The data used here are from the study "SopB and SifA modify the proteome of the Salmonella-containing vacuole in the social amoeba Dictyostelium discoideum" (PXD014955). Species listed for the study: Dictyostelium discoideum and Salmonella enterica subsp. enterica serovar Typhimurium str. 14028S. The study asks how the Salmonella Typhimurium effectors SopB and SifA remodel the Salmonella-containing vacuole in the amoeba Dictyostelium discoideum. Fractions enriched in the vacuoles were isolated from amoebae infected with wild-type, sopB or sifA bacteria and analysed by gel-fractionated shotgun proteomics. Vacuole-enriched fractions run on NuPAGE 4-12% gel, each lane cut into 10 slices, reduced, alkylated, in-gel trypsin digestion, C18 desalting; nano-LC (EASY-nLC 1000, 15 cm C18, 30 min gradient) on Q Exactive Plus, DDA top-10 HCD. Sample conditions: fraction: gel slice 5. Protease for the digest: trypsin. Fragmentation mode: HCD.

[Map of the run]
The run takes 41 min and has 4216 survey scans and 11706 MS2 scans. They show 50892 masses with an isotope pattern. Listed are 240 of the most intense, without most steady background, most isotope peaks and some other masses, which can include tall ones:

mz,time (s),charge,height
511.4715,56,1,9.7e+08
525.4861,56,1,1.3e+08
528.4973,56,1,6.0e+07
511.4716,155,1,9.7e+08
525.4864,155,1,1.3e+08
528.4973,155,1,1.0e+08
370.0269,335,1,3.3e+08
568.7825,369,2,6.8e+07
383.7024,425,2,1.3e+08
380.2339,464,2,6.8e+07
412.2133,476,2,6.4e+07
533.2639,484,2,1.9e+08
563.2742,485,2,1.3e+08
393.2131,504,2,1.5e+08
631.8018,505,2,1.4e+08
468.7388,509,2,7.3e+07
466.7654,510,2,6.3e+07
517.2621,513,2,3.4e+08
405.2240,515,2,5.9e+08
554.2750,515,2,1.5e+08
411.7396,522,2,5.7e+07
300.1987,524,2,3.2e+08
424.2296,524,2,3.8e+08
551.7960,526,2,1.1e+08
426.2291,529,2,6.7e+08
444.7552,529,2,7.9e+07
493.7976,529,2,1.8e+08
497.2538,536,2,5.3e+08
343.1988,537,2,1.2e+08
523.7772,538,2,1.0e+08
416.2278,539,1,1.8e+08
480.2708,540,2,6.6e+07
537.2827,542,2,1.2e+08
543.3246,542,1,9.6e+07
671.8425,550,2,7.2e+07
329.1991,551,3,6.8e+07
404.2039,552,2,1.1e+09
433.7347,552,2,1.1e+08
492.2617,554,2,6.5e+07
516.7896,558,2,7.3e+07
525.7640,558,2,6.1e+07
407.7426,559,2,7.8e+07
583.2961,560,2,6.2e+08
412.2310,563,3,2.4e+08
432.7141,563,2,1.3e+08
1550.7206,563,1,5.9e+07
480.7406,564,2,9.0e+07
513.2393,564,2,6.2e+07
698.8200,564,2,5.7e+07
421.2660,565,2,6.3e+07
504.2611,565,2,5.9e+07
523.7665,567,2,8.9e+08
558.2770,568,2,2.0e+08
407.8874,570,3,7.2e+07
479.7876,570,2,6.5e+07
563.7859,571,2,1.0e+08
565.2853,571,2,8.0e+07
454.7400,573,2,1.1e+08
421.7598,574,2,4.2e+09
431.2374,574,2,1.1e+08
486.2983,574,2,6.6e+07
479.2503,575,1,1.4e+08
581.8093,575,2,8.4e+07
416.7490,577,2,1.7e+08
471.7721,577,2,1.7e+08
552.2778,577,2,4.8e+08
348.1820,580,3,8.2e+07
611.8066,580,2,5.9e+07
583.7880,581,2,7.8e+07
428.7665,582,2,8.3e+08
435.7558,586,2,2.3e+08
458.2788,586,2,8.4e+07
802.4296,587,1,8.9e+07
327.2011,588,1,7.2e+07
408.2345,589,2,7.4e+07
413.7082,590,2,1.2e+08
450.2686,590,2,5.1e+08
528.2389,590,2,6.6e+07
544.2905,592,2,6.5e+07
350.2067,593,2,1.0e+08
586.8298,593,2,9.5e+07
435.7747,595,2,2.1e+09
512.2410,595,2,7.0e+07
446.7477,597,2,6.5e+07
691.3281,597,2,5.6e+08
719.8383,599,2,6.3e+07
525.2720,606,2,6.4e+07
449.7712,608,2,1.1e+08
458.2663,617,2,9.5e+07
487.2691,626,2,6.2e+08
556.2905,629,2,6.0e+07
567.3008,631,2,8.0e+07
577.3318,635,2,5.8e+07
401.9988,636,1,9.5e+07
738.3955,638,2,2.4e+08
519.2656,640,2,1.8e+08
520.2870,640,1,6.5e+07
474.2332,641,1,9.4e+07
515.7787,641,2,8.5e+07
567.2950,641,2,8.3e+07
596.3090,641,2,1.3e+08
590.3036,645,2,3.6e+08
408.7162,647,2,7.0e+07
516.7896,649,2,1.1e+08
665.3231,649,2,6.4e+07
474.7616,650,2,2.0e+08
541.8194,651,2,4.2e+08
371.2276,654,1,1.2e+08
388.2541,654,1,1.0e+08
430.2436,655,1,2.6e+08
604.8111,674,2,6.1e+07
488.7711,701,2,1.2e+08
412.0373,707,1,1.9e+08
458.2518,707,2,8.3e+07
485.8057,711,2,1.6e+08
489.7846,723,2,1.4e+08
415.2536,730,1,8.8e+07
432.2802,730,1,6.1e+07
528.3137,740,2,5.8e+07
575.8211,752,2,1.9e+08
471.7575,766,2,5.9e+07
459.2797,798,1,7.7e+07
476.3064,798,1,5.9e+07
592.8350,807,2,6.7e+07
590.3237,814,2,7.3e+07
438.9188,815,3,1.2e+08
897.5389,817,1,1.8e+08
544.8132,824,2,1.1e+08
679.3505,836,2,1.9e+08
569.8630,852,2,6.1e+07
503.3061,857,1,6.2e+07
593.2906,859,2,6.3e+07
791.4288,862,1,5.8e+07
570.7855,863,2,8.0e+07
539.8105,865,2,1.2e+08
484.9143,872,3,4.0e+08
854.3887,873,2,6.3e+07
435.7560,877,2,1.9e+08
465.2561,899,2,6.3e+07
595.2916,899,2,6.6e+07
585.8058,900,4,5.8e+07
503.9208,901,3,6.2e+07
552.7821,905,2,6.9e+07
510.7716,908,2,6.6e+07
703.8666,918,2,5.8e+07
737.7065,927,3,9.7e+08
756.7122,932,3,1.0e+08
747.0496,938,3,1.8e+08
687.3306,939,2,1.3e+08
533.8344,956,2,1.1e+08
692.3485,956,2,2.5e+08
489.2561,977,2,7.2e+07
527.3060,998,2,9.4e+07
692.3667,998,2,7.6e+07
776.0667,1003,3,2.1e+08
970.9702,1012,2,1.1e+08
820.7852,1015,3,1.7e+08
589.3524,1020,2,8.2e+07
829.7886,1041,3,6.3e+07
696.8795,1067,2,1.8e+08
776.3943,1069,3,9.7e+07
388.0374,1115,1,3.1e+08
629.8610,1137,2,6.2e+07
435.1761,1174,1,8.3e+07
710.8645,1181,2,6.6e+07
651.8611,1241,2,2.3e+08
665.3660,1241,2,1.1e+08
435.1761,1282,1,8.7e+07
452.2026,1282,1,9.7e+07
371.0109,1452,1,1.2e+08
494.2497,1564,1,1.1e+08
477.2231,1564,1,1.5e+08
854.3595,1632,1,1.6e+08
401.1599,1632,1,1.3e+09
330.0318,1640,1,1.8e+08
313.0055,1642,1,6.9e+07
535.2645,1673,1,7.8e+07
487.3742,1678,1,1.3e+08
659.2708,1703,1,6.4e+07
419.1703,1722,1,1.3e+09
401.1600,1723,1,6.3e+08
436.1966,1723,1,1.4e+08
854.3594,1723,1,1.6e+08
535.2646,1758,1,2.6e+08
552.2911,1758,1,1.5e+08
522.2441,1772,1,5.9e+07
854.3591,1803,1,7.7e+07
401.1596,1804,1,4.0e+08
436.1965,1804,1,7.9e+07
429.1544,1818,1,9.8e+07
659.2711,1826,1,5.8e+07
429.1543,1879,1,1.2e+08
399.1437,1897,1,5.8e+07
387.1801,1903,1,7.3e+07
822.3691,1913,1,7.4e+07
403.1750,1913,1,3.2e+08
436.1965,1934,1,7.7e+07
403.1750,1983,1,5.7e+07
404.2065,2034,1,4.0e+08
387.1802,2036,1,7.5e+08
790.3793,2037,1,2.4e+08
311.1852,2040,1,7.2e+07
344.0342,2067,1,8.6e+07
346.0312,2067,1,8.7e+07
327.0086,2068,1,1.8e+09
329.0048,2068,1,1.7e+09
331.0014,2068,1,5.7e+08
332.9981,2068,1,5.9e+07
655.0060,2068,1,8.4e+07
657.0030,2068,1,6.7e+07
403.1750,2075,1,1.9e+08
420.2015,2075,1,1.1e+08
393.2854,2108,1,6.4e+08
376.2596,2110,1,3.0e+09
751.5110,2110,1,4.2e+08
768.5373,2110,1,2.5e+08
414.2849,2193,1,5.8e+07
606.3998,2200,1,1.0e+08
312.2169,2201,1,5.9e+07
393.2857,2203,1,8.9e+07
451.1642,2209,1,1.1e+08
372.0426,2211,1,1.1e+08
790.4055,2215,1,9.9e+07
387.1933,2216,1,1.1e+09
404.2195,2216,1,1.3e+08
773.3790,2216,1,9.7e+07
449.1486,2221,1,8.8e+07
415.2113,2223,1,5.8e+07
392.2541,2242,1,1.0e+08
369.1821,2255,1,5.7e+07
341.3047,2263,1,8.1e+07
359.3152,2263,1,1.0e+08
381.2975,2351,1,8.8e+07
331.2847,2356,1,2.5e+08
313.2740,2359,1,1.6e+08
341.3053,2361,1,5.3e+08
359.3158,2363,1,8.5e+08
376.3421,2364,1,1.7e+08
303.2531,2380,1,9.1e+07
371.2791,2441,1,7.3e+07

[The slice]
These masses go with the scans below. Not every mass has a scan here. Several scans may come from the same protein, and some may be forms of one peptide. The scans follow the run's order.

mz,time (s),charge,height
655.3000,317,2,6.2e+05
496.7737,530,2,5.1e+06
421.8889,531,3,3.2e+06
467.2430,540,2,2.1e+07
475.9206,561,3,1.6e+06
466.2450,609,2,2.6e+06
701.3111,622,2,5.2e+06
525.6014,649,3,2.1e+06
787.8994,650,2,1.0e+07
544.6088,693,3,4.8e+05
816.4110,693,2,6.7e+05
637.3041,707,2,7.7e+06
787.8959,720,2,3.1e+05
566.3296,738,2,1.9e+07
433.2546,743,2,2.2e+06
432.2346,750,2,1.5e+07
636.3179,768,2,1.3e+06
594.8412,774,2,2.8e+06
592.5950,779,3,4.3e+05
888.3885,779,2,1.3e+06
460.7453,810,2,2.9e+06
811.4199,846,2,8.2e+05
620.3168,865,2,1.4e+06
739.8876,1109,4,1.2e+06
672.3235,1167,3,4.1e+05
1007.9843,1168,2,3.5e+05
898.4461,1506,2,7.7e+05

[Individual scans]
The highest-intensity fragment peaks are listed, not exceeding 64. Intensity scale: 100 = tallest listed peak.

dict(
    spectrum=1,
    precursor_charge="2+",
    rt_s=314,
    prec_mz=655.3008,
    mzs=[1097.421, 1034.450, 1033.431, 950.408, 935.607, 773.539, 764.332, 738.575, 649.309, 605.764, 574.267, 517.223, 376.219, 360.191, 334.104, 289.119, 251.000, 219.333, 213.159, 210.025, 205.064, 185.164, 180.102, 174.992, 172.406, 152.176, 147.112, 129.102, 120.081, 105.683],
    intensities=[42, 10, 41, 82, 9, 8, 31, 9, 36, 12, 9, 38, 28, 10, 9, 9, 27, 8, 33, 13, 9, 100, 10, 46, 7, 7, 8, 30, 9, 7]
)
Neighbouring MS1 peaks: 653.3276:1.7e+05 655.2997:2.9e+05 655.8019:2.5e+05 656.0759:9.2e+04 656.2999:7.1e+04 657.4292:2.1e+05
Fragment annotation: 147.11 [y1 +K]; 376.22 [y4 +TGA]; 649.31 [y7 +GTD]; 764.33 [y8 +D]; 950.41 [y10 +GE]; 1097.42 [y11 +M[Oxidation]]; 605.76 [y12(2+) +I]; 213.16 [b2 +VI]; 360.19 [b3 +M[Oxidation]]; 129.10 [y1-H2O]; 1033.43 [y11-CH4SO]; 185.16 [a2]; 205.06 [M[Oxidation]G internal]; 334.10 [M[Oxidation]GE internal]
Peptide matches:
* VIM[Oxidation]GEDGTDTGAK	99%
Source protein: Serine palmitoyltransferase 2 (sptB, Q54EX5)

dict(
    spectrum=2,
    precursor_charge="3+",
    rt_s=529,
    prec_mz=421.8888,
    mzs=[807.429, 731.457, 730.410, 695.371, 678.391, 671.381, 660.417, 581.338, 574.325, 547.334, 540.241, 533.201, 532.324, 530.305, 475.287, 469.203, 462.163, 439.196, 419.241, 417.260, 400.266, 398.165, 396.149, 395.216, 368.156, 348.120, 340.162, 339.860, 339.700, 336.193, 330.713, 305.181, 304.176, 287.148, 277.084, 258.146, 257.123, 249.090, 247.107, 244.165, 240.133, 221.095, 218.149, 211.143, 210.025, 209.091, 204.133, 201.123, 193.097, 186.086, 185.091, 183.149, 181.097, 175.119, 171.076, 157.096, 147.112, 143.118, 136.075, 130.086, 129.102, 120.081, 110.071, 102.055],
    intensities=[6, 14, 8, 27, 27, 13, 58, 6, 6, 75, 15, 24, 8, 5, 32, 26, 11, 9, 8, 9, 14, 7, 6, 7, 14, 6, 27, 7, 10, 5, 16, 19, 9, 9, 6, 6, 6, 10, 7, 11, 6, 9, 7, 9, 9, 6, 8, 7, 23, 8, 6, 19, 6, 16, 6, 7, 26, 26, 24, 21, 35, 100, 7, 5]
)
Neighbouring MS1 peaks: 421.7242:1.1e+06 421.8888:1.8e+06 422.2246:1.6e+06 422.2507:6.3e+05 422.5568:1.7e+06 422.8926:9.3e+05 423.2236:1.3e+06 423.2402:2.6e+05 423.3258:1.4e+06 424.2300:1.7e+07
Fragment annotation: 147.11 [y1 +K]; 244.17 [y2 +P]; 400.27 [y3 +R]; 547.33 [y4 +F]; 660.42 [y5 +L]; 330.71 [y5(2+)]; 731.46 [y6 +A]; 277.08 [b2 +M[Oxidation]E]; 348.12 [b3 +A]; 462.16 [b4 +N]; 533.20 [b5 +A]; 129.10 [y1-H2O]; 130.09 [y1-NH3]; 530.31 [y4-NH3]; 398.17 [b4-CH4SO]; 469.20 [b5-CH4SO]; 540.24 [b6-CH4SO]; 249.09 [a2]; 186.09 [AN internal]; 257.12 [ANA internal]; 304.18 [FR internal]; 417.26 [LFR internal]; 102.06 [imm. E]; 120.08 [imm. F]
Peptide matches:
* M[Oxidation]EANAALFRPK	99%
Source protein: Serine hydroxymethyltransferase 2 (shmt2, Q54EW1)

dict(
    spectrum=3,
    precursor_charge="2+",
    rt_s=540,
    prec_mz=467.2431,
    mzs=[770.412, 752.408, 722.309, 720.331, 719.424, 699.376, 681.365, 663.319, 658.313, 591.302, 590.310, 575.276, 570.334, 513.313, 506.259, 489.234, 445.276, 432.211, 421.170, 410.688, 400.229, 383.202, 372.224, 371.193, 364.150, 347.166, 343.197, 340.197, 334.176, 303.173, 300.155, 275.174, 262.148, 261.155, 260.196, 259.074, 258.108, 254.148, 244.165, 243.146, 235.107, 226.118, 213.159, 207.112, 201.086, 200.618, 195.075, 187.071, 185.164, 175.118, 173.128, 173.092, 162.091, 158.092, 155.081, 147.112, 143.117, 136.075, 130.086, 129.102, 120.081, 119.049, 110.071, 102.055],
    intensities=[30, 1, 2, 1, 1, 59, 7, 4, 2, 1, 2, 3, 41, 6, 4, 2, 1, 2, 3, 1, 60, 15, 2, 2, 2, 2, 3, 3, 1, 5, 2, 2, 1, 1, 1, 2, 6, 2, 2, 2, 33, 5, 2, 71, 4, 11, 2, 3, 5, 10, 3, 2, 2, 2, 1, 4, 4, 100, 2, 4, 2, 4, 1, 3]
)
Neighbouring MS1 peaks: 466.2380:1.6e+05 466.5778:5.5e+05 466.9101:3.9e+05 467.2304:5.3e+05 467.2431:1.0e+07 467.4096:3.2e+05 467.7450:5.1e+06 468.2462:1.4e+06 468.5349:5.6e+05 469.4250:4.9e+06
Fragment annotation: 175.12 [y1 +R]; 303.17 [y3 +GA]; 400.23 [y4 +P]; 200.62 [y4(2+)]; 513.31 [y5 +L]; 570.33 [y6 +G]; 699.38 [y7 +E]; 770.41 [y8 +A]; 235.11 [b2 +YA]; 364.15 [b3 +E]; 421.17 [b4 +G]; 158.09 [y1-NH3]; 383.20 [y4-NH3]; 681.37 [y7-H2O]; 752.41 [y8-H2O]; 207.11 [a2]; 155.08 [PG internal]; 173.09 [AE-CO internal]; 187.07 [EG internal]; 201.09 [AE internal]; 226.12 [PGA internal]; 258.11 [AEG internal]; 300.16 [EGL internal]; 371.19 [AEGL internal]; 102.06 [imm. E]; 136.08 [imm. Y]
Peptide matches:
* YAEGLPGAR	99%
Source protein: Serine hydroxymethyltransferase 2 (shmt2, Q54EW1)

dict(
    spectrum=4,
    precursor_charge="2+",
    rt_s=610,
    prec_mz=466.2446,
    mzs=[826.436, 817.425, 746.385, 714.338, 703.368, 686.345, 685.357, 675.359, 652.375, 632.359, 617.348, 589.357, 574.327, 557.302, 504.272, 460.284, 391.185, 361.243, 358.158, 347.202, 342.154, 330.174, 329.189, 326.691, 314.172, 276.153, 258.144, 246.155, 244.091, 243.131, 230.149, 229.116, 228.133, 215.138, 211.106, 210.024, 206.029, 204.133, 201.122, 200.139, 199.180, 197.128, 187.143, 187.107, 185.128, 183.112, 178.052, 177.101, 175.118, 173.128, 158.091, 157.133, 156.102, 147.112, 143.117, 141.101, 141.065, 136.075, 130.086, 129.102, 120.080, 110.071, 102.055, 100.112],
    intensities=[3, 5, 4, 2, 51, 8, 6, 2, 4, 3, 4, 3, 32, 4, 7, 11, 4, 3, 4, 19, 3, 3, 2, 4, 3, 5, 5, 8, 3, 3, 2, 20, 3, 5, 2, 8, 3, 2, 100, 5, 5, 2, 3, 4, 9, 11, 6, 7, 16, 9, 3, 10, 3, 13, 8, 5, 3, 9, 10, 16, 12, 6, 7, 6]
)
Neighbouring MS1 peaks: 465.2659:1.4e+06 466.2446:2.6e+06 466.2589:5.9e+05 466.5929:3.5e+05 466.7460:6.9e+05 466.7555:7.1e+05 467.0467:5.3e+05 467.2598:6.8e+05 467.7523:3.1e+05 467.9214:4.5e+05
Fragment annotation: 175.12 [y1 +R]; 246.16 [y2 +A]; 347.20 [y3 +T]; 460.28 [y4 +I]; 574.33 [y5 +N]; 703.37 [y6 +E]; 229.12 [b2 +LD]; 358.16 [b3 +E]; 158.09 [y1-NH3]; 329.19 [y3-H2O]; 330.17 [y3-NH3]; 557.30 [y5-NH3]; 685.36 [y6-H2O]; 686.35 [y6-NH3]; 211.11 [b2-H2O]; 201.12 [a2]; 187.14 [IT-CO internal]; 197.13 [IT-H2O internal]; 200.14 [NI-CO internal]; 215.14 [IT internal]; 228.13 [NI internal]; 244.09 [EN internal]; 102.06 [imm. E]
Peptide matches:
* LDENITAR	60%
* DLENLTAR	30%
More than one sequence is compatible with the scan.

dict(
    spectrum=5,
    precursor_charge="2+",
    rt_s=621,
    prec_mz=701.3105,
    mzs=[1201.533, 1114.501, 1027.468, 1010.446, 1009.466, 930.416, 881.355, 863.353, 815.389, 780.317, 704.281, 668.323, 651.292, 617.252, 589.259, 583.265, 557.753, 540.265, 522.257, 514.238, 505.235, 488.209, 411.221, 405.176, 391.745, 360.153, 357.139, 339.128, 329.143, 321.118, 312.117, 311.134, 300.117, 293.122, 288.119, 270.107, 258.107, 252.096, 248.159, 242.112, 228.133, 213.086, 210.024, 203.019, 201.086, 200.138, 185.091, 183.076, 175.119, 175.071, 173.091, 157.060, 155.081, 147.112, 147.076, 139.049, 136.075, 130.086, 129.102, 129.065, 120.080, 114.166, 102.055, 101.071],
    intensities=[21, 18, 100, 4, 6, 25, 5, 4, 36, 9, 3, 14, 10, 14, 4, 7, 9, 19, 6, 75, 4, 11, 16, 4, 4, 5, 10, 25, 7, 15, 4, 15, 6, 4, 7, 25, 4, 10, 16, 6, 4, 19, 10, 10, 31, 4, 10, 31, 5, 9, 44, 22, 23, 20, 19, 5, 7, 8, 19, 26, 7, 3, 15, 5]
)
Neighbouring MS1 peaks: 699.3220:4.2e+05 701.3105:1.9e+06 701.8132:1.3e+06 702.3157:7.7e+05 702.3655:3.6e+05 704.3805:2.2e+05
Fragment annotation: 147.11 [y1 +K]; 248.16 [y2 +T]; 411.22 [y3 +Y]; 540.27 [y4 +E]; 668.32 [y5 +Q]; 815.39 [y6 +F]; 930.42 [y7 +D]; 1027.47 [y8 +P]; 514.24 [y8(2+)]; 1114.50 [y9 +S]; 557.75 [y9(2+)]; 1201.53 [y10 +S]; 201.09 [b2 +EA]; 288.12 [b3 +S]; 129.10 [y1-H2O]; 130.09 [y1-NH3]; 522.26 [y4-H2O]; 651.29 [y5-NH3]; 1009.47 [y8-H2O]; 1010.45 [y8-NH3]; 505.24 [y8-H2O(2+)]; 183.08 [b2-H2O]; 270.11 [b3-H2O]; 357.14 [b4-H2O]; 102.06 [a1]; 173.09 [a2]; 147.08 [SS-CO internal]; 157.06 [SS-H2O internal]; 175.07 [SS internal]; 185.09 [SP internal]; 213.09 [PD internal]; 258.11 [QE internal]; 300.12 [SPD internal]; 360.15 [PDF internal]; 405.18 [FQE internal]; 488.21 [PDFQ internal]; 617.25 [PDFQE internal]; 780.32 [PDFQEY internal]; 101.07 [imm. Q]; 120.08 [imm. F]; 136.08 [imm. Y]
Peptide matches:
* EASSPDFQEYTK	99%
Source protein: Serine hydroxymethyltransferase 2 (shmt2, Q54EW1)

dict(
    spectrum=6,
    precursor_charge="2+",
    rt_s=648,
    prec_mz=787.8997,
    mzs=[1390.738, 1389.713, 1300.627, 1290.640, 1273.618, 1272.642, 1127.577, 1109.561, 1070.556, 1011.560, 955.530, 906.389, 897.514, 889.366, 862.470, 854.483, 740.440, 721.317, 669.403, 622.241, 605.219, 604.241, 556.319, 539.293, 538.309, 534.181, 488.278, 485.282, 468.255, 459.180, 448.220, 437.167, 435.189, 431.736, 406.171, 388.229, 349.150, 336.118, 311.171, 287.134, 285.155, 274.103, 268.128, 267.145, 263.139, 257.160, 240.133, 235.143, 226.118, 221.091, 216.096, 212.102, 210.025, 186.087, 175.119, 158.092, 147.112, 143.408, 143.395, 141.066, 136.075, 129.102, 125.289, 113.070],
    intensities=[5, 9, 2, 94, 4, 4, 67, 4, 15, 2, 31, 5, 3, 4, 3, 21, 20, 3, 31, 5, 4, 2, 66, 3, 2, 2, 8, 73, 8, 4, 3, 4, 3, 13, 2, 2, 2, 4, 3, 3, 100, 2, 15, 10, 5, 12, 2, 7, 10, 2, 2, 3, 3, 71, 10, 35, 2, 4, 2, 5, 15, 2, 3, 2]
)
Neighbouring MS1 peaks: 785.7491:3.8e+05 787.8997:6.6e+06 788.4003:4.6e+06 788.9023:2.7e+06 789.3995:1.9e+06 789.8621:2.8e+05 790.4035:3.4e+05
Fragment annotation: 175.12 [y1 +R]; 388.23 [y4 +GGV]; 485.28 [y5 +P]; 556.32 [y6 +A]; 669.40 [y7 +I]; 740.44 [y8 +A]; 854.48 [y9 +N]; 955.53 [y10 +T]; 1070.56 [y11 +D]; 1127.58 [y12 +G]; 1290.64 [y13 +Y]; 1389.71 [y14 +V]; 186.09 [b2 +NA]; 285.16 [b3 +V]; 448.22 [b4 +Y]; 721.32 [b7 +GDT]; 906.39 [b9 +NA]; 468.26 [y5-NH3]; 539.29 [y6-NH3]; 1109.56 [y12-H2O]; 1272.64 [y13-H2O]; 1273.62 [y13-NH3]; 267.15 [b3-H2O]; 268.13 [b3-NH3]; 889.37 [b9-NH3]; 158.09 [a2]; 257.16 [a3]; 212.10 [PGG internal]; 216.10 [TN internal]; 221.09 [YG internal]; 226.12 [APG internal]; 235.14 [VY-CO internal]; 263.14 [VY internal]; 274.10 [GDT internal]; 287.13 [TNA internal]; 311.17 [PGGV internal]; 336.12 [YGD internal]; 435.19 [VYGD internal]; 437.17 [YGDT internal]; 136.08 [imm. Y]
Peptide matches:
* NAVYGDTNAIAPGGVR	99%
Source protein: Serine hydroxymethyltransferase 2 (shmt2, Q54EW1)

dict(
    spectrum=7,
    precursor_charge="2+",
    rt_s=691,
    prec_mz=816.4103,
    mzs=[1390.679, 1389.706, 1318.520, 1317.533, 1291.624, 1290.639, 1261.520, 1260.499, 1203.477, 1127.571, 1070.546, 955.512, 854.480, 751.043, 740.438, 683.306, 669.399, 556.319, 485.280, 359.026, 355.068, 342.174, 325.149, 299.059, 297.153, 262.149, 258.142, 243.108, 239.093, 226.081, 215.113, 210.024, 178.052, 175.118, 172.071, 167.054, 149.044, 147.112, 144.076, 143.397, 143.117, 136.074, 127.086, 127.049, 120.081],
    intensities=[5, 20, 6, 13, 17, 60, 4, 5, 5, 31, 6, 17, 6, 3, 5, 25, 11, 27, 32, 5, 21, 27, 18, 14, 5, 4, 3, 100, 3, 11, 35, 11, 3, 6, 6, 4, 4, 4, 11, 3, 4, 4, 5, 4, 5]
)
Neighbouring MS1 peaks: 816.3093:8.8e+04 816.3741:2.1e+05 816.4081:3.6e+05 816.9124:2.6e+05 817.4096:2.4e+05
Relative to scan 6, this peptide measures about 57.02 Da heavier. Recurring here: scan 6's y6, y7, y8, y9, y11, y12, y13 and y14. Shifted by that mass: scan 6's b2 to 243.11, b3 to 342.17.
Fragment annotation: 175.12 [y1 +R]; 485.28 [y5]; 556.32 [y6 +A]; 669.40 [y7 +I]; 740.44 [y8 +A]; 854.48 [y9 +N]; 1070.55 [y11 +DT]; 1127.57 [y12 +G]; 1290.64 [y13 +Y]; 1389.71 [y14 +V]; 172.07 [b1 +[Carbamidomethyl]-N]; 243.11 [b2 +A]; 342.17 [b3 +V]; 226.08 [b2-NH3]; 325.15 [b3-NH3]; 144.08 [a1]; 215.11 [a2]; 136.07 [imm. Y]
Peptide matches:
* [Carbamidomethyl]-NAVYGDTNAIAPGGVR	85%
Source protein: Serine hydroxymethyltransferase 2 (shmt2, Q54EW1)

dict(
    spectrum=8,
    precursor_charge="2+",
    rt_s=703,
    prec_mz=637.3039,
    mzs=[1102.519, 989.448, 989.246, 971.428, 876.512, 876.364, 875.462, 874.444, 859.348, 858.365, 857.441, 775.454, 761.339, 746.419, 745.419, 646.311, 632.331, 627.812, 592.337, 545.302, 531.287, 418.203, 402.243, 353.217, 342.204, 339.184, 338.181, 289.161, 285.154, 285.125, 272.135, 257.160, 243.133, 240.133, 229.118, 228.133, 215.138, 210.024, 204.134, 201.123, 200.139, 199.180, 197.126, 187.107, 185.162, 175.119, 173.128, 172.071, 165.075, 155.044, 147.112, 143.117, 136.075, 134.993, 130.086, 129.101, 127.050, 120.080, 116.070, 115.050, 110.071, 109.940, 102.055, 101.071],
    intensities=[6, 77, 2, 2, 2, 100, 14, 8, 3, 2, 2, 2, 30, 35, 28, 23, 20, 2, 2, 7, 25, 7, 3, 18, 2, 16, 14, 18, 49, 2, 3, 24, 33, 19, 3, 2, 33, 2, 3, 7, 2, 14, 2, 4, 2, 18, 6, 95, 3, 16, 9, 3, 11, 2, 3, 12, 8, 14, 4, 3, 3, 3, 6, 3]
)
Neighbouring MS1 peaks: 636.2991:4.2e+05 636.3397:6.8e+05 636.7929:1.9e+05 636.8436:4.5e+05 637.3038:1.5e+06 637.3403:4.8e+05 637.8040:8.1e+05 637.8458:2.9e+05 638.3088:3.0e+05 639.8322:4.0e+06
Fragment annotation: 175.12 [y1 +R]; 289.16 [y2 +N]; 418.20 [y3 +E]; 531.29 [y4 +L]; 646.31 [y5 +D]; 761.34 [y6 +D]; 876.36 [y7 +D]; 989.45 [y8 +I]; 172.07 [b2 +GN]; 285.15 [b3 +I]; 272.14 [y2-NH3]; 155.04 [b2-NH3]; 257.16 [a3]; 200.14 [NI-CO internal]; 201.12 [ID-CO internal]; 215.14 [LE-CO internal]; 228.13 [NI internal]; 229.12 [ID internal]; 243.13 [LE internal]; 102.06 [imm. E]
Peptide matches:
* GNIIDDDLENR	99%
Source protein: Serine hydroxymethyltransferase 2 (shmt2, Q54EW1)

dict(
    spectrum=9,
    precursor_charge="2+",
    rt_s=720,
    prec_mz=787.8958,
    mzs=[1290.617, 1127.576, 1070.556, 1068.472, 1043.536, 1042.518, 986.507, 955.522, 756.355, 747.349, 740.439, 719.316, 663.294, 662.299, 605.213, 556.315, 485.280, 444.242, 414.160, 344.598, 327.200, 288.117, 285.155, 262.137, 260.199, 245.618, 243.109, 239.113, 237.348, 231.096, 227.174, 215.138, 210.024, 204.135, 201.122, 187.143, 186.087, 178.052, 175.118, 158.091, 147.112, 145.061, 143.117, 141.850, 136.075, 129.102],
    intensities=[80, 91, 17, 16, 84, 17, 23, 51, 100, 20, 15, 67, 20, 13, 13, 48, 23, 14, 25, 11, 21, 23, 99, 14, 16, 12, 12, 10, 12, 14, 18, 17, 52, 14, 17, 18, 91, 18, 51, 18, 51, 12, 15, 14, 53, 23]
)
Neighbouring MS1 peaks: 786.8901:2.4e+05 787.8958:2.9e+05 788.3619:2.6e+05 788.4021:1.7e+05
Same precursor as scan 6. Recurring here: scan 6's b3, y1, y5, y6, y8, y10, y11 and y12.
Fragment annotation: 175.12 [y1 +R]; 485.28 [y5]; 556.32 [y6 +A]; 740.44 [y8 +AI]; 955.52 [y10 +TN]; 1070.56 [y11 +D]; 1127.58 [y12 +G]; 186.09 [b2 +NA]; 285.16 [b3 +V]; 158.09 [a2]; 136.08 [imm. Y]
Peptide matches:
* NAVYGDTNAIAPGGVR	99%
Source protein: Serine hydroxymethyltransferase 2 (shmt2, Q54EW1)

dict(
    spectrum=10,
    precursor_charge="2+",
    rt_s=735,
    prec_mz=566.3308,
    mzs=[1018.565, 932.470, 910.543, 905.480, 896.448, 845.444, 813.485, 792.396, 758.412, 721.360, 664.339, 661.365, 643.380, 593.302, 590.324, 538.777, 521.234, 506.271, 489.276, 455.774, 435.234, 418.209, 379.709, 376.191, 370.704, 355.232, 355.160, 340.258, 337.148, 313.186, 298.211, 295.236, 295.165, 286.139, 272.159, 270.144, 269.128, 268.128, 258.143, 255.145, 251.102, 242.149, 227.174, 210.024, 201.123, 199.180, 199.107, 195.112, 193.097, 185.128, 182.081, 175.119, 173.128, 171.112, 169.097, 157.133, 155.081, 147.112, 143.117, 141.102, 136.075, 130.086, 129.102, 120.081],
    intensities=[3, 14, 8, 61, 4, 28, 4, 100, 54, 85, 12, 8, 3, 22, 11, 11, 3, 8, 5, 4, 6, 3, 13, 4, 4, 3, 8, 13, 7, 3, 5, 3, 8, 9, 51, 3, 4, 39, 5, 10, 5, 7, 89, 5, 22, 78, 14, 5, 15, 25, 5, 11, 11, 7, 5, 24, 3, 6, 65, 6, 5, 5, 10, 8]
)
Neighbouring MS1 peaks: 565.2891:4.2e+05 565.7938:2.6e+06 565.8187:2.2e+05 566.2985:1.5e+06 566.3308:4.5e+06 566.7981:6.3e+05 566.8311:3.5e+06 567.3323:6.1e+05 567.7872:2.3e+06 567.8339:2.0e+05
Fragment annotation: 175.12 [y1 +R]; 435.23 [y3 +YP]; 506.27 [y4 +A]; 593.30 [y5 +S]; 664.34 [y6 +A]; 721.36 [y7 +G]; 792.40 [y8 +A]; 905.48 [y9 +I]; 1018.57 [y10 +L]; 227.17 [b2 +LL]; 340.26 [b3 +I]; 255.15 [y2-NH3]; 418.21 [y3-NH3]; 199.18 [a2]; 157.13 [IA-CO internal]; 185.13 [IA internal]; 242.15 [IAG internal]; 298.21 [LIA internal]; 313.19 [IAGA internal]; 355.23 [LIAG internal]; 136.08 [imm. Y]
Peptide matches:
* LLIAGASAYPR	99%
Source protein: Serine hydroxymethyltransferase 2 (shmt2, Q54EW1)

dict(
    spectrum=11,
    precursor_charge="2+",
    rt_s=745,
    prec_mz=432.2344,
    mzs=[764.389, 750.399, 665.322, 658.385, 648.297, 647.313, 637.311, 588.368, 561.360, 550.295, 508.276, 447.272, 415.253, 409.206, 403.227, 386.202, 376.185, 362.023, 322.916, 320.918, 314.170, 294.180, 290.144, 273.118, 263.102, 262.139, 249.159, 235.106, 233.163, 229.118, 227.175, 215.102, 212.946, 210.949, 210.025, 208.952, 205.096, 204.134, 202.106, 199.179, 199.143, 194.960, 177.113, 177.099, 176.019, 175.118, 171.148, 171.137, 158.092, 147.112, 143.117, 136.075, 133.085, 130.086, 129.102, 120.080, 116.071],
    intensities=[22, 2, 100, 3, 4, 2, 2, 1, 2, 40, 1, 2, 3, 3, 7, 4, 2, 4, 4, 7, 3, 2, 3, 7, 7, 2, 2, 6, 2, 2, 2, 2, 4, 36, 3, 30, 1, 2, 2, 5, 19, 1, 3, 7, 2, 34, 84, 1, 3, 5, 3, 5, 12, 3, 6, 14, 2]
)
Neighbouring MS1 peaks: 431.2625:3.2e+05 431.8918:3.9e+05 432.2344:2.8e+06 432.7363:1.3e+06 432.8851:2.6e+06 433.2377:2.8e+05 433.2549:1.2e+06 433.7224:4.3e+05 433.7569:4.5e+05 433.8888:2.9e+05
Fragment annotation: 175.12 [y1 +R]; 290.14 [y2 +D]; 403.23 [y3 +L]; 550.30 [y4 +F]; 665.32 [y5 +D]; 764.39 [y6 +V]; 199.14 [b2 +VV]; 314.17 [b3 +D]; 158.09 [y1-NH3]; 273.12 [y2-NH3]; 386.20 [y3-NH3]; 647.31 [y5-H2O]; 648.30 [y5-NH3]; 171.15 [a2]; 215.10 [VD internal]; 229.12 [LD internal]; 235.11 [DF-CO internal]; 263.10 [DF internal]; 376.19 [DFL internal]; 120.08 [imm. F]
Peptide matches:
* VVDFLDR	99%
Source protein: Serine hydroxymethyltransferase 2 (shmt2, Q54EW1)

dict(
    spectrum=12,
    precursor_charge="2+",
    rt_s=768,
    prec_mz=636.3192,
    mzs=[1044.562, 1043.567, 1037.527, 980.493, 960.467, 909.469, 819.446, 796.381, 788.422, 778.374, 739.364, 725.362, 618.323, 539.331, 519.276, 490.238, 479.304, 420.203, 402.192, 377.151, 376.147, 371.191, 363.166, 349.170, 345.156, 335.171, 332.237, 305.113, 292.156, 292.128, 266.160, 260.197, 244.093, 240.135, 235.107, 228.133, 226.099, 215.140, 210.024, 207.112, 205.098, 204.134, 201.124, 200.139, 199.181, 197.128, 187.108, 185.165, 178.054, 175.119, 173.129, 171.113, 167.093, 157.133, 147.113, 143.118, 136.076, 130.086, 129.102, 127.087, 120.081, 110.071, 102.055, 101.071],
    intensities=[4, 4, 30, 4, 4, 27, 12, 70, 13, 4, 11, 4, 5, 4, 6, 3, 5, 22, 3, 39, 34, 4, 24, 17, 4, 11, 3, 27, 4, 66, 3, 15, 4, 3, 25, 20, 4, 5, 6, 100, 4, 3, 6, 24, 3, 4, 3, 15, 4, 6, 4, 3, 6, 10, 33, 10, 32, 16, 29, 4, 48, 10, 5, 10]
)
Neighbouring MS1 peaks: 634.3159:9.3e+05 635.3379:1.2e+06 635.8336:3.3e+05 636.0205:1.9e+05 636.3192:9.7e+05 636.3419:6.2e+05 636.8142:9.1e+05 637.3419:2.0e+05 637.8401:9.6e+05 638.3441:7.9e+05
Fragment annotation: 147.11 [y1 +K]; 349.17 [y3 +SD]; 420.20 [y4 +A]; 519.28 [y5 +V]; 739.36 [y7 +GY]; 796.38 [y8 +G]; 909.47 [y9 +I]; 980.49 [y10 +A]; 1037.53 [y11 +G]; 235.11 [b2 +SF]; 292.13 [b3 +G]; 363.17 [b4 +A]; 129.10 [y1-H2O]; 130.09 [y1-NH3]; 402.19 [y4-H2O]; 778.37 [y8-H2O]; 345.16 [b4-H2O]; 207.11 [a2]; 335.17 [a4]; 143.12 [IG-CO internal]; 171.11 [IG internal]; 205.10 [FG internal]; 228.13 [IGG internal]; 120.08 [imm. F]; 136.08 [imm. Y]
Peptide matches:
* SFGAIGGYVASDK	99%
Source protein: Serine palmitoyltransferase 2 (sptB, Q54EX5)

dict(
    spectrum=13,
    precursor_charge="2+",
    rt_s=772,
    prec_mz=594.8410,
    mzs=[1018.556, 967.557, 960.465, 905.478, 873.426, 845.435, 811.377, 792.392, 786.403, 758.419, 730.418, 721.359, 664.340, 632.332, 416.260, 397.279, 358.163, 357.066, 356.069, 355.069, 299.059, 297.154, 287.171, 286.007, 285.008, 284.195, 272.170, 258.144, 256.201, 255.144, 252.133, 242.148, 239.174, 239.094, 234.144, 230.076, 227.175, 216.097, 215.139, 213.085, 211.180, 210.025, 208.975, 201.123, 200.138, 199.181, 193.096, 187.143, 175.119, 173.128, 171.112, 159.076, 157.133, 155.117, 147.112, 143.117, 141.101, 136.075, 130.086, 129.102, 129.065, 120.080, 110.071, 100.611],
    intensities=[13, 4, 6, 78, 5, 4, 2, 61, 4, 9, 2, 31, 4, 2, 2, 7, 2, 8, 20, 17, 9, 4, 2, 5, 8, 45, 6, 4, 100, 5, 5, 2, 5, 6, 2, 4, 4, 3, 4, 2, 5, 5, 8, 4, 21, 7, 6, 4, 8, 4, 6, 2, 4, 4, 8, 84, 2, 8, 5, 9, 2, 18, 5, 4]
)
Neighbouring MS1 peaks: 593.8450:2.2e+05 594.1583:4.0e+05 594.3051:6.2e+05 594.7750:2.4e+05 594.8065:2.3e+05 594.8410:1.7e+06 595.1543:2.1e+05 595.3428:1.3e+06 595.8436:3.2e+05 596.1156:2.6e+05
Relative to scan 10, the neutral mass is about 57.02 Da heavier. Recurring here: scan 10's y1, y6, y7, y8, y9 and y10. Shifted by that mass: that scan's b2 to 284.20, b3 to 397.28.
Fragment annotation: 175.12 [y1 +R]; 272.17 [y2 +P]; 297.15 [y5(2+) +SAY]; 664.34 [y6 +A]; 721.36 [y7 +G]; 792.39 [y8 +A]; 905.48 [y9 +I]; 1018.56 [y10 +L]; 171.11 [b1 +[Carbamidomethyl]-L]; 284.20 [b2 +L]; 397.28 [b3 +I]; 255.14 [y2-NH3]; 143.12 [a1]; 256.20 [a2]; 129.07 [AG internal]; 159.08 [AS internal]; 199.18 [LI-CO internal]; 216.10 [GAS internal]; 227.18 [LI internal]; 242.15 [IAG internal]; 136.08 [imm. Y]
Peptide matches:
* [Carbamidomethyl]-LLIAGASAYPR	85%
Source protein: Serine hydroxymethyltransferase 2 (shmt2, Q54EW1)

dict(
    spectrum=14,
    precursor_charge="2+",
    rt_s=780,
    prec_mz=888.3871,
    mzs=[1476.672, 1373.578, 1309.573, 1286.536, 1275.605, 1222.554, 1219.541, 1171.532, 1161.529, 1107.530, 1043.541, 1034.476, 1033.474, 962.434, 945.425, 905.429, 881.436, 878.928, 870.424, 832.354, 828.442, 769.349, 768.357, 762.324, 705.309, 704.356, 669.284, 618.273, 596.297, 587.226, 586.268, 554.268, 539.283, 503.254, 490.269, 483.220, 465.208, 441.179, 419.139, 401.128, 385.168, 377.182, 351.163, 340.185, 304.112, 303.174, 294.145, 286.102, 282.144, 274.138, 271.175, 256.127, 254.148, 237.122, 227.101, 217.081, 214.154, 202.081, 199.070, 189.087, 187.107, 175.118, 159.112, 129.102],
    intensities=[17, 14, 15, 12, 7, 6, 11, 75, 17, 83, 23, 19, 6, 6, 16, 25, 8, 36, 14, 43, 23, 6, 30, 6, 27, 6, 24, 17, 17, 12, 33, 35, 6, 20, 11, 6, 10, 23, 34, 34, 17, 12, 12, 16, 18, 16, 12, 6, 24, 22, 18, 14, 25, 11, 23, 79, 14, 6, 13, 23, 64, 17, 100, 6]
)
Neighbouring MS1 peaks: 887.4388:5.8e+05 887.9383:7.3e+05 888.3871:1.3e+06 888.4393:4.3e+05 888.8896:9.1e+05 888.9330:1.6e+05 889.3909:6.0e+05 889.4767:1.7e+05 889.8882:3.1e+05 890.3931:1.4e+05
Fragment annotation: 294.15 [y2 +M[Oxidation]K]; 441.18 [y3 +M[Oxidation]]; 554.27 [y4 +L]; 669.28 [y5 +D]; 832.35 [y6 +Y]; 945.43 [y7 +I]; 1171.53 [y9 +PE]; 586.27 [y9(2+)]; 1286.54 [y10 +D]; 1373.58 [y11 +S]; 187.11 [b2 +SV]; 274.14 [b3 +S]; 129.10 [y1-H2O]; 377.18 [y3-CH4SO]; 490.27 [y4-CH4SO]; 768.36 [y6-CH4SO]; 881.44 [y7-CH4SO]; 1107.53 [y9-CH4SO]; 1222.55 [y10-CH4SO]; 256.13 [b3-H2O]; 385.17 [b4-H2O]; 587.23 [b6-H2O]; 159.11 [a2]; 286.10 [SES-H2O internal]; 304.11 [SES internal]; 340.19 [PEI internal]; 419.14 [SESD internal]; 618.27 [PEIYD internal]
Peptide matches:
* SVSESDPEIYDLM[Oxidation]M[Oxidation]K	99%
Source protein: Serine hydroxymethyltransferase 2 (shmt2, Q54EW1)

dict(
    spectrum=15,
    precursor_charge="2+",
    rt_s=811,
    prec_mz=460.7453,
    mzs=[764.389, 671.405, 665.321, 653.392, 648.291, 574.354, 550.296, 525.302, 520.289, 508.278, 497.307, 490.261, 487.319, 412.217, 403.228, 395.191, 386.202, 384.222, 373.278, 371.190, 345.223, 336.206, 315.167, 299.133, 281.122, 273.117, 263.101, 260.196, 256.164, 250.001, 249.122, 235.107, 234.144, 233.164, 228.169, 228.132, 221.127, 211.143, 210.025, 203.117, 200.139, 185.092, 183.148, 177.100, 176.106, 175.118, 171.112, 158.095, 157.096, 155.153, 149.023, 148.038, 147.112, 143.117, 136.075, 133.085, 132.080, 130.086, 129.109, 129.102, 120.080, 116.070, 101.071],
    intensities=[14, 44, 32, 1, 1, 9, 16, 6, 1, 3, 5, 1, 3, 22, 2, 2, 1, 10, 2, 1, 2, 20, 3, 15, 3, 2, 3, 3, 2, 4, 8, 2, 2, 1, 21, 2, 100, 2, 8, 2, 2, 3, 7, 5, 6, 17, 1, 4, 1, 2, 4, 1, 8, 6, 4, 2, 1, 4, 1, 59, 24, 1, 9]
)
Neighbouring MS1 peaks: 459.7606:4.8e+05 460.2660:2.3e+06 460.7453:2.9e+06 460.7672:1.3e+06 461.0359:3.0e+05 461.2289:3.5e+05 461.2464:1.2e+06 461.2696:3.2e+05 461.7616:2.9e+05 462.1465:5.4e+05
Against scan 11, this peptide measures about 57.02 Da heavier. The peaks in common include scan 11's y1, y3, y4, y5 and y6. Moved by the same mass: scan 11's b2 to 256.16, b3 to 371.19.
Fragment annotation: 175.12 [y1 +R]; 403.23 [y3 +LD]; 550.30 [y4 +F]; 665.32 [y5 +D]; 764.39 [y6 +V]; 157.10 [b1 +[Carbamidomethyl]-V]; 256.16 [b2 +V]; 371.19 [b3 +D]; 273.12 [y2-NH3]; 386.20 [y3-NH3]; 648.29 [y5-NH3]; 129.10 [a1]; 228.17 [a2]; 120.08 [imm. F]
Peptide matches:
* [Carbamidomethyl]-VVDFLDR	90%
Source protein: Serine hydroxymethyltransferase 2 (shmt2, Q54EW1)

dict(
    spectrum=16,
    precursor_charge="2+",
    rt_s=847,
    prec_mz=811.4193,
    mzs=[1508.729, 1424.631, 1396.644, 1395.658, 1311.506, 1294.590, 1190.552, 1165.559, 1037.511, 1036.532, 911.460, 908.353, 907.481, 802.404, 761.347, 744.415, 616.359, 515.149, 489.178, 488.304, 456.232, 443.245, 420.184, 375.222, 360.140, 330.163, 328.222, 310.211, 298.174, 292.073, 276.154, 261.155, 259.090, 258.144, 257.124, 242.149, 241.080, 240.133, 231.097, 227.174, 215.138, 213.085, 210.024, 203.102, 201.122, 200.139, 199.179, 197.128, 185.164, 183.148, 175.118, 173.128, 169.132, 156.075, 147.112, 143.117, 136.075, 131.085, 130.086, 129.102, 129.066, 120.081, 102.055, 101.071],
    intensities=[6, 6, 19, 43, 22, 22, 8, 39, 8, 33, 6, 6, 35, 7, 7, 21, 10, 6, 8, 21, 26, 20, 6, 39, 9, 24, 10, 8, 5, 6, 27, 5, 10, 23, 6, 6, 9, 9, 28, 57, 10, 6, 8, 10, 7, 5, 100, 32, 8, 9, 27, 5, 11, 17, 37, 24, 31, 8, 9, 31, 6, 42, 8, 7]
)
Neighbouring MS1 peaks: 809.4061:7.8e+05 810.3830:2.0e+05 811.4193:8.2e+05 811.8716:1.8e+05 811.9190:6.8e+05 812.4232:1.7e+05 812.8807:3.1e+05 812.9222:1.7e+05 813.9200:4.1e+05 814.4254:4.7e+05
Fragment annotation: 147.11 [y1 +K]; 276.15 [y2 +E]; 375.22 [y3 +V]; 488.30 [y4 +I]; 616.36 [y5 +Q]; 744.42 [y6 +Q]; 907.48 [y7 +Y]; 1036.53 [y8 +E]; 1165.56 [y9 +E]; 1294.59 [y10 +E]; 1395.66 [y11 +T]; 1508.73 [y12 +L]; 227.17 [b2 +IL]; 328.22 [b3 +T]; 129.10 [y1-H2O]; 130.09 [y1-NH3]; 258.14 [y2-H2O]; 310.21 [b3-H2O]; 199.18 [a2]; 802.40 [precursor-H2O(2+)]; 197.13 [LT-H2O internal]; 203.10 [TE-CO internal]; 213.09 [TE-H2O internal]; 215.14 [LT internal]; 231.10 [TE internal]; 241.08 [EE-H2O internal]; 242.15 [QI internal]; 257.12 [QQ internal]; 259.09 [EE internal]; 360.14 [TEE internal]; 420.18 [YQQ internal]; 489.18 [TEEE internal]; 101.07 [imm. Q]; 102.06 [imm. E]; 136.08 [imm. Y]
Peptide matches:
* ILTEEEYQQIVEK	99%
Source protein: Uncharacterized protein (DDB_G0275339, Q553Q5)

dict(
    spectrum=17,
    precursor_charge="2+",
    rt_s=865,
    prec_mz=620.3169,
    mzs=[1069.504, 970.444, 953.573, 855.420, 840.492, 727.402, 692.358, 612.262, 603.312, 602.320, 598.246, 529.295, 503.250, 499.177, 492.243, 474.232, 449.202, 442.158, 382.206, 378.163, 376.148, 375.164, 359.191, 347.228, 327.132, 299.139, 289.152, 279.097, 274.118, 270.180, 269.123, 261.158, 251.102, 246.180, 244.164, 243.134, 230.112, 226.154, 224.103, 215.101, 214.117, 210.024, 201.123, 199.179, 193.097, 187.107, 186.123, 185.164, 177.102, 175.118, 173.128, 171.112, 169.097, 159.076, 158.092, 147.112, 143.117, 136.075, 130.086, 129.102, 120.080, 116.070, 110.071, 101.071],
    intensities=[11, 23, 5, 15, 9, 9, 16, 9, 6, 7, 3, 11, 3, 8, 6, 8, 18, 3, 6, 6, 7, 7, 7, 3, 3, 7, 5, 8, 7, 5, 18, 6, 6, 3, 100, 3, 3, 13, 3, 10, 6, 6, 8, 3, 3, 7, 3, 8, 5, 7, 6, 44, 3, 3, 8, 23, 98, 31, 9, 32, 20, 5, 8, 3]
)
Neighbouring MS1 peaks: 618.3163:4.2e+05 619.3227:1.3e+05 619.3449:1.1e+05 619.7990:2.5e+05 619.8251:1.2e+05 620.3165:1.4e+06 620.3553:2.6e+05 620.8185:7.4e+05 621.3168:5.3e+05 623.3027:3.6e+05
Fragment annotation: 147.11 [y1 +K]; 244.16 [y2 +P]; 359.19 [y3 +D]; 529.30 [y5 +GI]; 692.36 [y6 +Y]; 855.42 [y7 +Y]; 970.44 [y8 +D]; 171.11 [b2 +GI]; 270.18 [b3 +V]; 129.10 [y1-H2O]; 130.09 [y1-NH3]; 226.15 [y2-H2O]; 143.12 [a2]; 187.11 [VD-CO internal]; 215.10 [VD internal]; 251.10 [DY-CO internal]; 279.10 [DY internal]; 299.14 [YY-CO internal]; 327.13 [YY internal]; 378.16 [VDY internal]; 442.16 [DYY internal]; 449.20 [YGID internal]; 499.18 [DYYG internal]; 136.08 [imm. Y]
Peptide matches:
* GIVDYYGIDPK	99%
Source protein: Serine palmitoyltransferase 2 (sptB, Q54EX5)

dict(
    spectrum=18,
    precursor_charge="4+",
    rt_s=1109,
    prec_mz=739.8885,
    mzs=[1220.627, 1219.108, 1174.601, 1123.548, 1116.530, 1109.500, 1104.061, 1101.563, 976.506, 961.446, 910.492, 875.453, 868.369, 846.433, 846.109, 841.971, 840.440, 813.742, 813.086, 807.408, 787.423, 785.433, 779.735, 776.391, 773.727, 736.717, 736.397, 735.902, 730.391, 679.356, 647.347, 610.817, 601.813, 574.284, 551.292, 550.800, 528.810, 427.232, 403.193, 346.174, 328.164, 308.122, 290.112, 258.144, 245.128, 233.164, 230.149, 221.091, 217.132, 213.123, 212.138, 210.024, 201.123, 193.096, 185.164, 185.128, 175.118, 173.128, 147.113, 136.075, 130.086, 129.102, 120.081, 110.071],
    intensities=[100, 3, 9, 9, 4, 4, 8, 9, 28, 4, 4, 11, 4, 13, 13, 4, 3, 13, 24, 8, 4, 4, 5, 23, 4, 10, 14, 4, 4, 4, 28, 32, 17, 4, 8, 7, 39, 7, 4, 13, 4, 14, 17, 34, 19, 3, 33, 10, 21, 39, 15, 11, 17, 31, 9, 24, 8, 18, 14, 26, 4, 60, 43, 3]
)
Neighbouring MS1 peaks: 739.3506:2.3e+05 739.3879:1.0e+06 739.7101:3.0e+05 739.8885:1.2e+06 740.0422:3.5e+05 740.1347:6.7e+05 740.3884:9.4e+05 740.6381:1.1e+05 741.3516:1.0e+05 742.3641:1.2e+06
Fragment annotation: 147.11 [y1 +K]; 787.42 [y8]; 528.81 [y10(2+) +LR]; 679.36 [y12(2+) +WD]; 735.90 [y13(2+) +L]; 785.43 [y14(2+) +V]; 841.97 [y15(2+) +L]; 910.49 [y16(2+) +H]; 1104.06 [y20(2+)]; 736.40 [y20(3+)]; 1219.11 [y22(2+) +TE]; 813.09 [y22(3+)]; 846.11 [y23(3+) +V]; 221.09 [b2 +GY]; 308.12 [b3 +S]; 129.10 [y1-H2O]; 130.09 [y1-NH3]; 290.11 [b3-H2O]; 403.19 [b4-H2O]; 193.10 [a2]; 110.07 [imm. H]; 136.08 [imm. Y]
Peptide matches:
* GYSLVTEGTDNHLVLWDLRPQGITGSK	90%
Source protein: Serine hydroxymethyltransferase 2 (shmt2, Q54EW1)

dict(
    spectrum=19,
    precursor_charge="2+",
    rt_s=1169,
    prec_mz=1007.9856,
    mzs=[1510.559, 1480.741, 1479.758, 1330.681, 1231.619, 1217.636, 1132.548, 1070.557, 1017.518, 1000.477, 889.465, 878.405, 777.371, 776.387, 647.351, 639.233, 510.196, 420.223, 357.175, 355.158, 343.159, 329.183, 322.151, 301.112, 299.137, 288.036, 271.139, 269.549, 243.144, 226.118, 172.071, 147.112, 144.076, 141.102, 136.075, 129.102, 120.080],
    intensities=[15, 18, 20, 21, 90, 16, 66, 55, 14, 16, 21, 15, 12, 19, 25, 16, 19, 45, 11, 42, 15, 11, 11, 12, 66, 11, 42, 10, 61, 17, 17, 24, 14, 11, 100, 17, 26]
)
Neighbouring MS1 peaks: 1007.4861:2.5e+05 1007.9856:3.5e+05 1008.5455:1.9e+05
Fragment annotation: 147.11 [y1 +K]; 420.22 [y3 +C[Carbamidomethyl]I]; 647.35 [y5 +NL]; 776.39 [y6 +E]; 889.47 [y7 +L]; 1017.52 [y8 +Q]; 1132.55 [y9 +D]; 1231.62 [y10 +V]; 1330.68 [y11 +V]; 129.10 [y1-H2O]; 299.14 [a2]; 144.08 [GN-CO internal]; 172.07 [GN internal]; 301.11 [GNE internal]; 343.16 [NEV internal]; 136.08 [imm. Y]
Peptide matches:
* YYGGNEVVDQLENLC[Carbamidomethyl]IK as its M+1 isotope	99%
Source protein: Serine hydroxymethyltransferase 2 (shmt2, Q54EW1)

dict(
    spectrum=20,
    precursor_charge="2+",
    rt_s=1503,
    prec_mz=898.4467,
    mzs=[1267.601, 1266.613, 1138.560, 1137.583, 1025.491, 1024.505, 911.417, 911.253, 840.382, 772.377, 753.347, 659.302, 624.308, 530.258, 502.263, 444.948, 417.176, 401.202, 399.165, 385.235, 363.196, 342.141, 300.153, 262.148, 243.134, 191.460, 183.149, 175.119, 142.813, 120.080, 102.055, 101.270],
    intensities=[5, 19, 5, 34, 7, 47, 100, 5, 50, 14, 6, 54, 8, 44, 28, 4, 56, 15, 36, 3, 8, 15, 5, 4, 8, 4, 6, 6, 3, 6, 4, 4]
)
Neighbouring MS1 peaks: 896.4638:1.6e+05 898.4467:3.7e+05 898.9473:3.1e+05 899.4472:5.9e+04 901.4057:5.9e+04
Fragment annotation: 175.12 [y1 +R]; 262.15 [y2 +S]; 363.20 [y3 +T]; 624.31 [y5 +NF]; 753.35 [y6 +E]; 840.38 [y7 +S]; 911.42 [y8 +A]; 1024.51 [y9 +I]; 1137.58 [y10 +L]; 1266.61 [y11 +E]; 417.18 [b4]; 530.26 [b5 +L]; 659.30 [b6 +E]; 772.38 [b7 +L]; 342.14 [b3-H2O]; 399.17 [b4-H2O]; 502.26 [a5]; 243.13 [LE internal]; 300.15 [GLE internal]; 401.20 [TGLE internal]; 102.06 [imm. E]; 120.08 [imm. F]
Peptide matches:
* [Gln->pyro-Glu]-QFTGLELIASENFTSR	99%
Source protein: Serine hydroxymethyltransferase 2 (shmt2, Q54EW1)

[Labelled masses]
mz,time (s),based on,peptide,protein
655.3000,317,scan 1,VIM[Oxidation]GEDGTDTGAK,sptB
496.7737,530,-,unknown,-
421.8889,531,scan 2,M[Oxidation]EANAALFRPK,shmt2
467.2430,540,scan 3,YAEGLPGAR,shmt2
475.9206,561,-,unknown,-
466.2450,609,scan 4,LDENITAR (uncertain),-
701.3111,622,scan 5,EASSPDFQEYTK,shmt2
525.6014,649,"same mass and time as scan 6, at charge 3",NAVYGDTNAIAPGGVR,shmt2
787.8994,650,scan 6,NAVYGDTNAIAPGGVR,shmt2
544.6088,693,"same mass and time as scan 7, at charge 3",[Carbamidomethyl]-NAVYGDTNAIAPGGVR,shmt2
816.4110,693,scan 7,[Carbamidomethyl]-NAVYGDTNAIAPGGVR,shmt2
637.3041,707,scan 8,GNIIDDDLENR,shmt2
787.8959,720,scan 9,NAVYGDTNAIAPGGVR,shmt2
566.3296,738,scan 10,LLIAGASAYPR,shmt2
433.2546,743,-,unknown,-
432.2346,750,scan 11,VVDFLDR,shmt2
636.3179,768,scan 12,SFGAIGGYVASDK,sptB
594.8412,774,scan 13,[Carbamidomethyl]-LLIAGASAYPR,shmt2
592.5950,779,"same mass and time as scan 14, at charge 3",SVSESDPEIYDLM[Oxidation]M[Oxidation]K,shmt2
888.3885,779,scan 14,SVSESDPEIYDLM[Oxidation]M[Oxidation]K,shmt2
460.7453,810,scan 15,[Carbamidomethyl]-VVDFLDR,shmt2
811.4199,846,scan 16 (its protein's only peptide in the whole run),ILTEEEYQQIVEK,Uncharacterized protein (Q553Q5) (rests on one peptide)
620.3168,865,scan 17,GIVDYYGIDPK,sptB
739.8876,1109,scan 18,GYSLVTEGTDNHLVLWDLRPQGITGSK,shmt2
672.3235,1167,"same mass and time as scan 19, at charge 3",YYGGNEVVDQLENLC[Carbamidomethyl]IK as its M+1 isotope,shmt2
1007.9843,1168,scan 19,YYGGNEVVDQLENLC[Carbamidomethyl]IK as its M+1 isotope,shmt2
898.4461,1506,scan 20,[Gln->pyro-Glu]-QFTGLELIASENFTSR,shmt2

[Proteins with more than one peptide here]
- Scans 1, 12 and 17: 3 peptides of Serine palmitoyltransferase 2 (sptB, Q54EX5). These scans cover residues 300-310, 322-334 and 367-379 of its 490 residues.
- Scans 2, 3, 5, 6, 7, 8, 9, 10, 11, 13, 14, 15, 18, 19 and 20: 11 peptides of Serine hydroxymethyltransferase 2 (shmt2, Q54EW1). These scans cover residues 33-47, 52-67, 81-106, 193-214, 286-296, 323-334, 351-377, 392-407 and 426-432 of its 481 residues.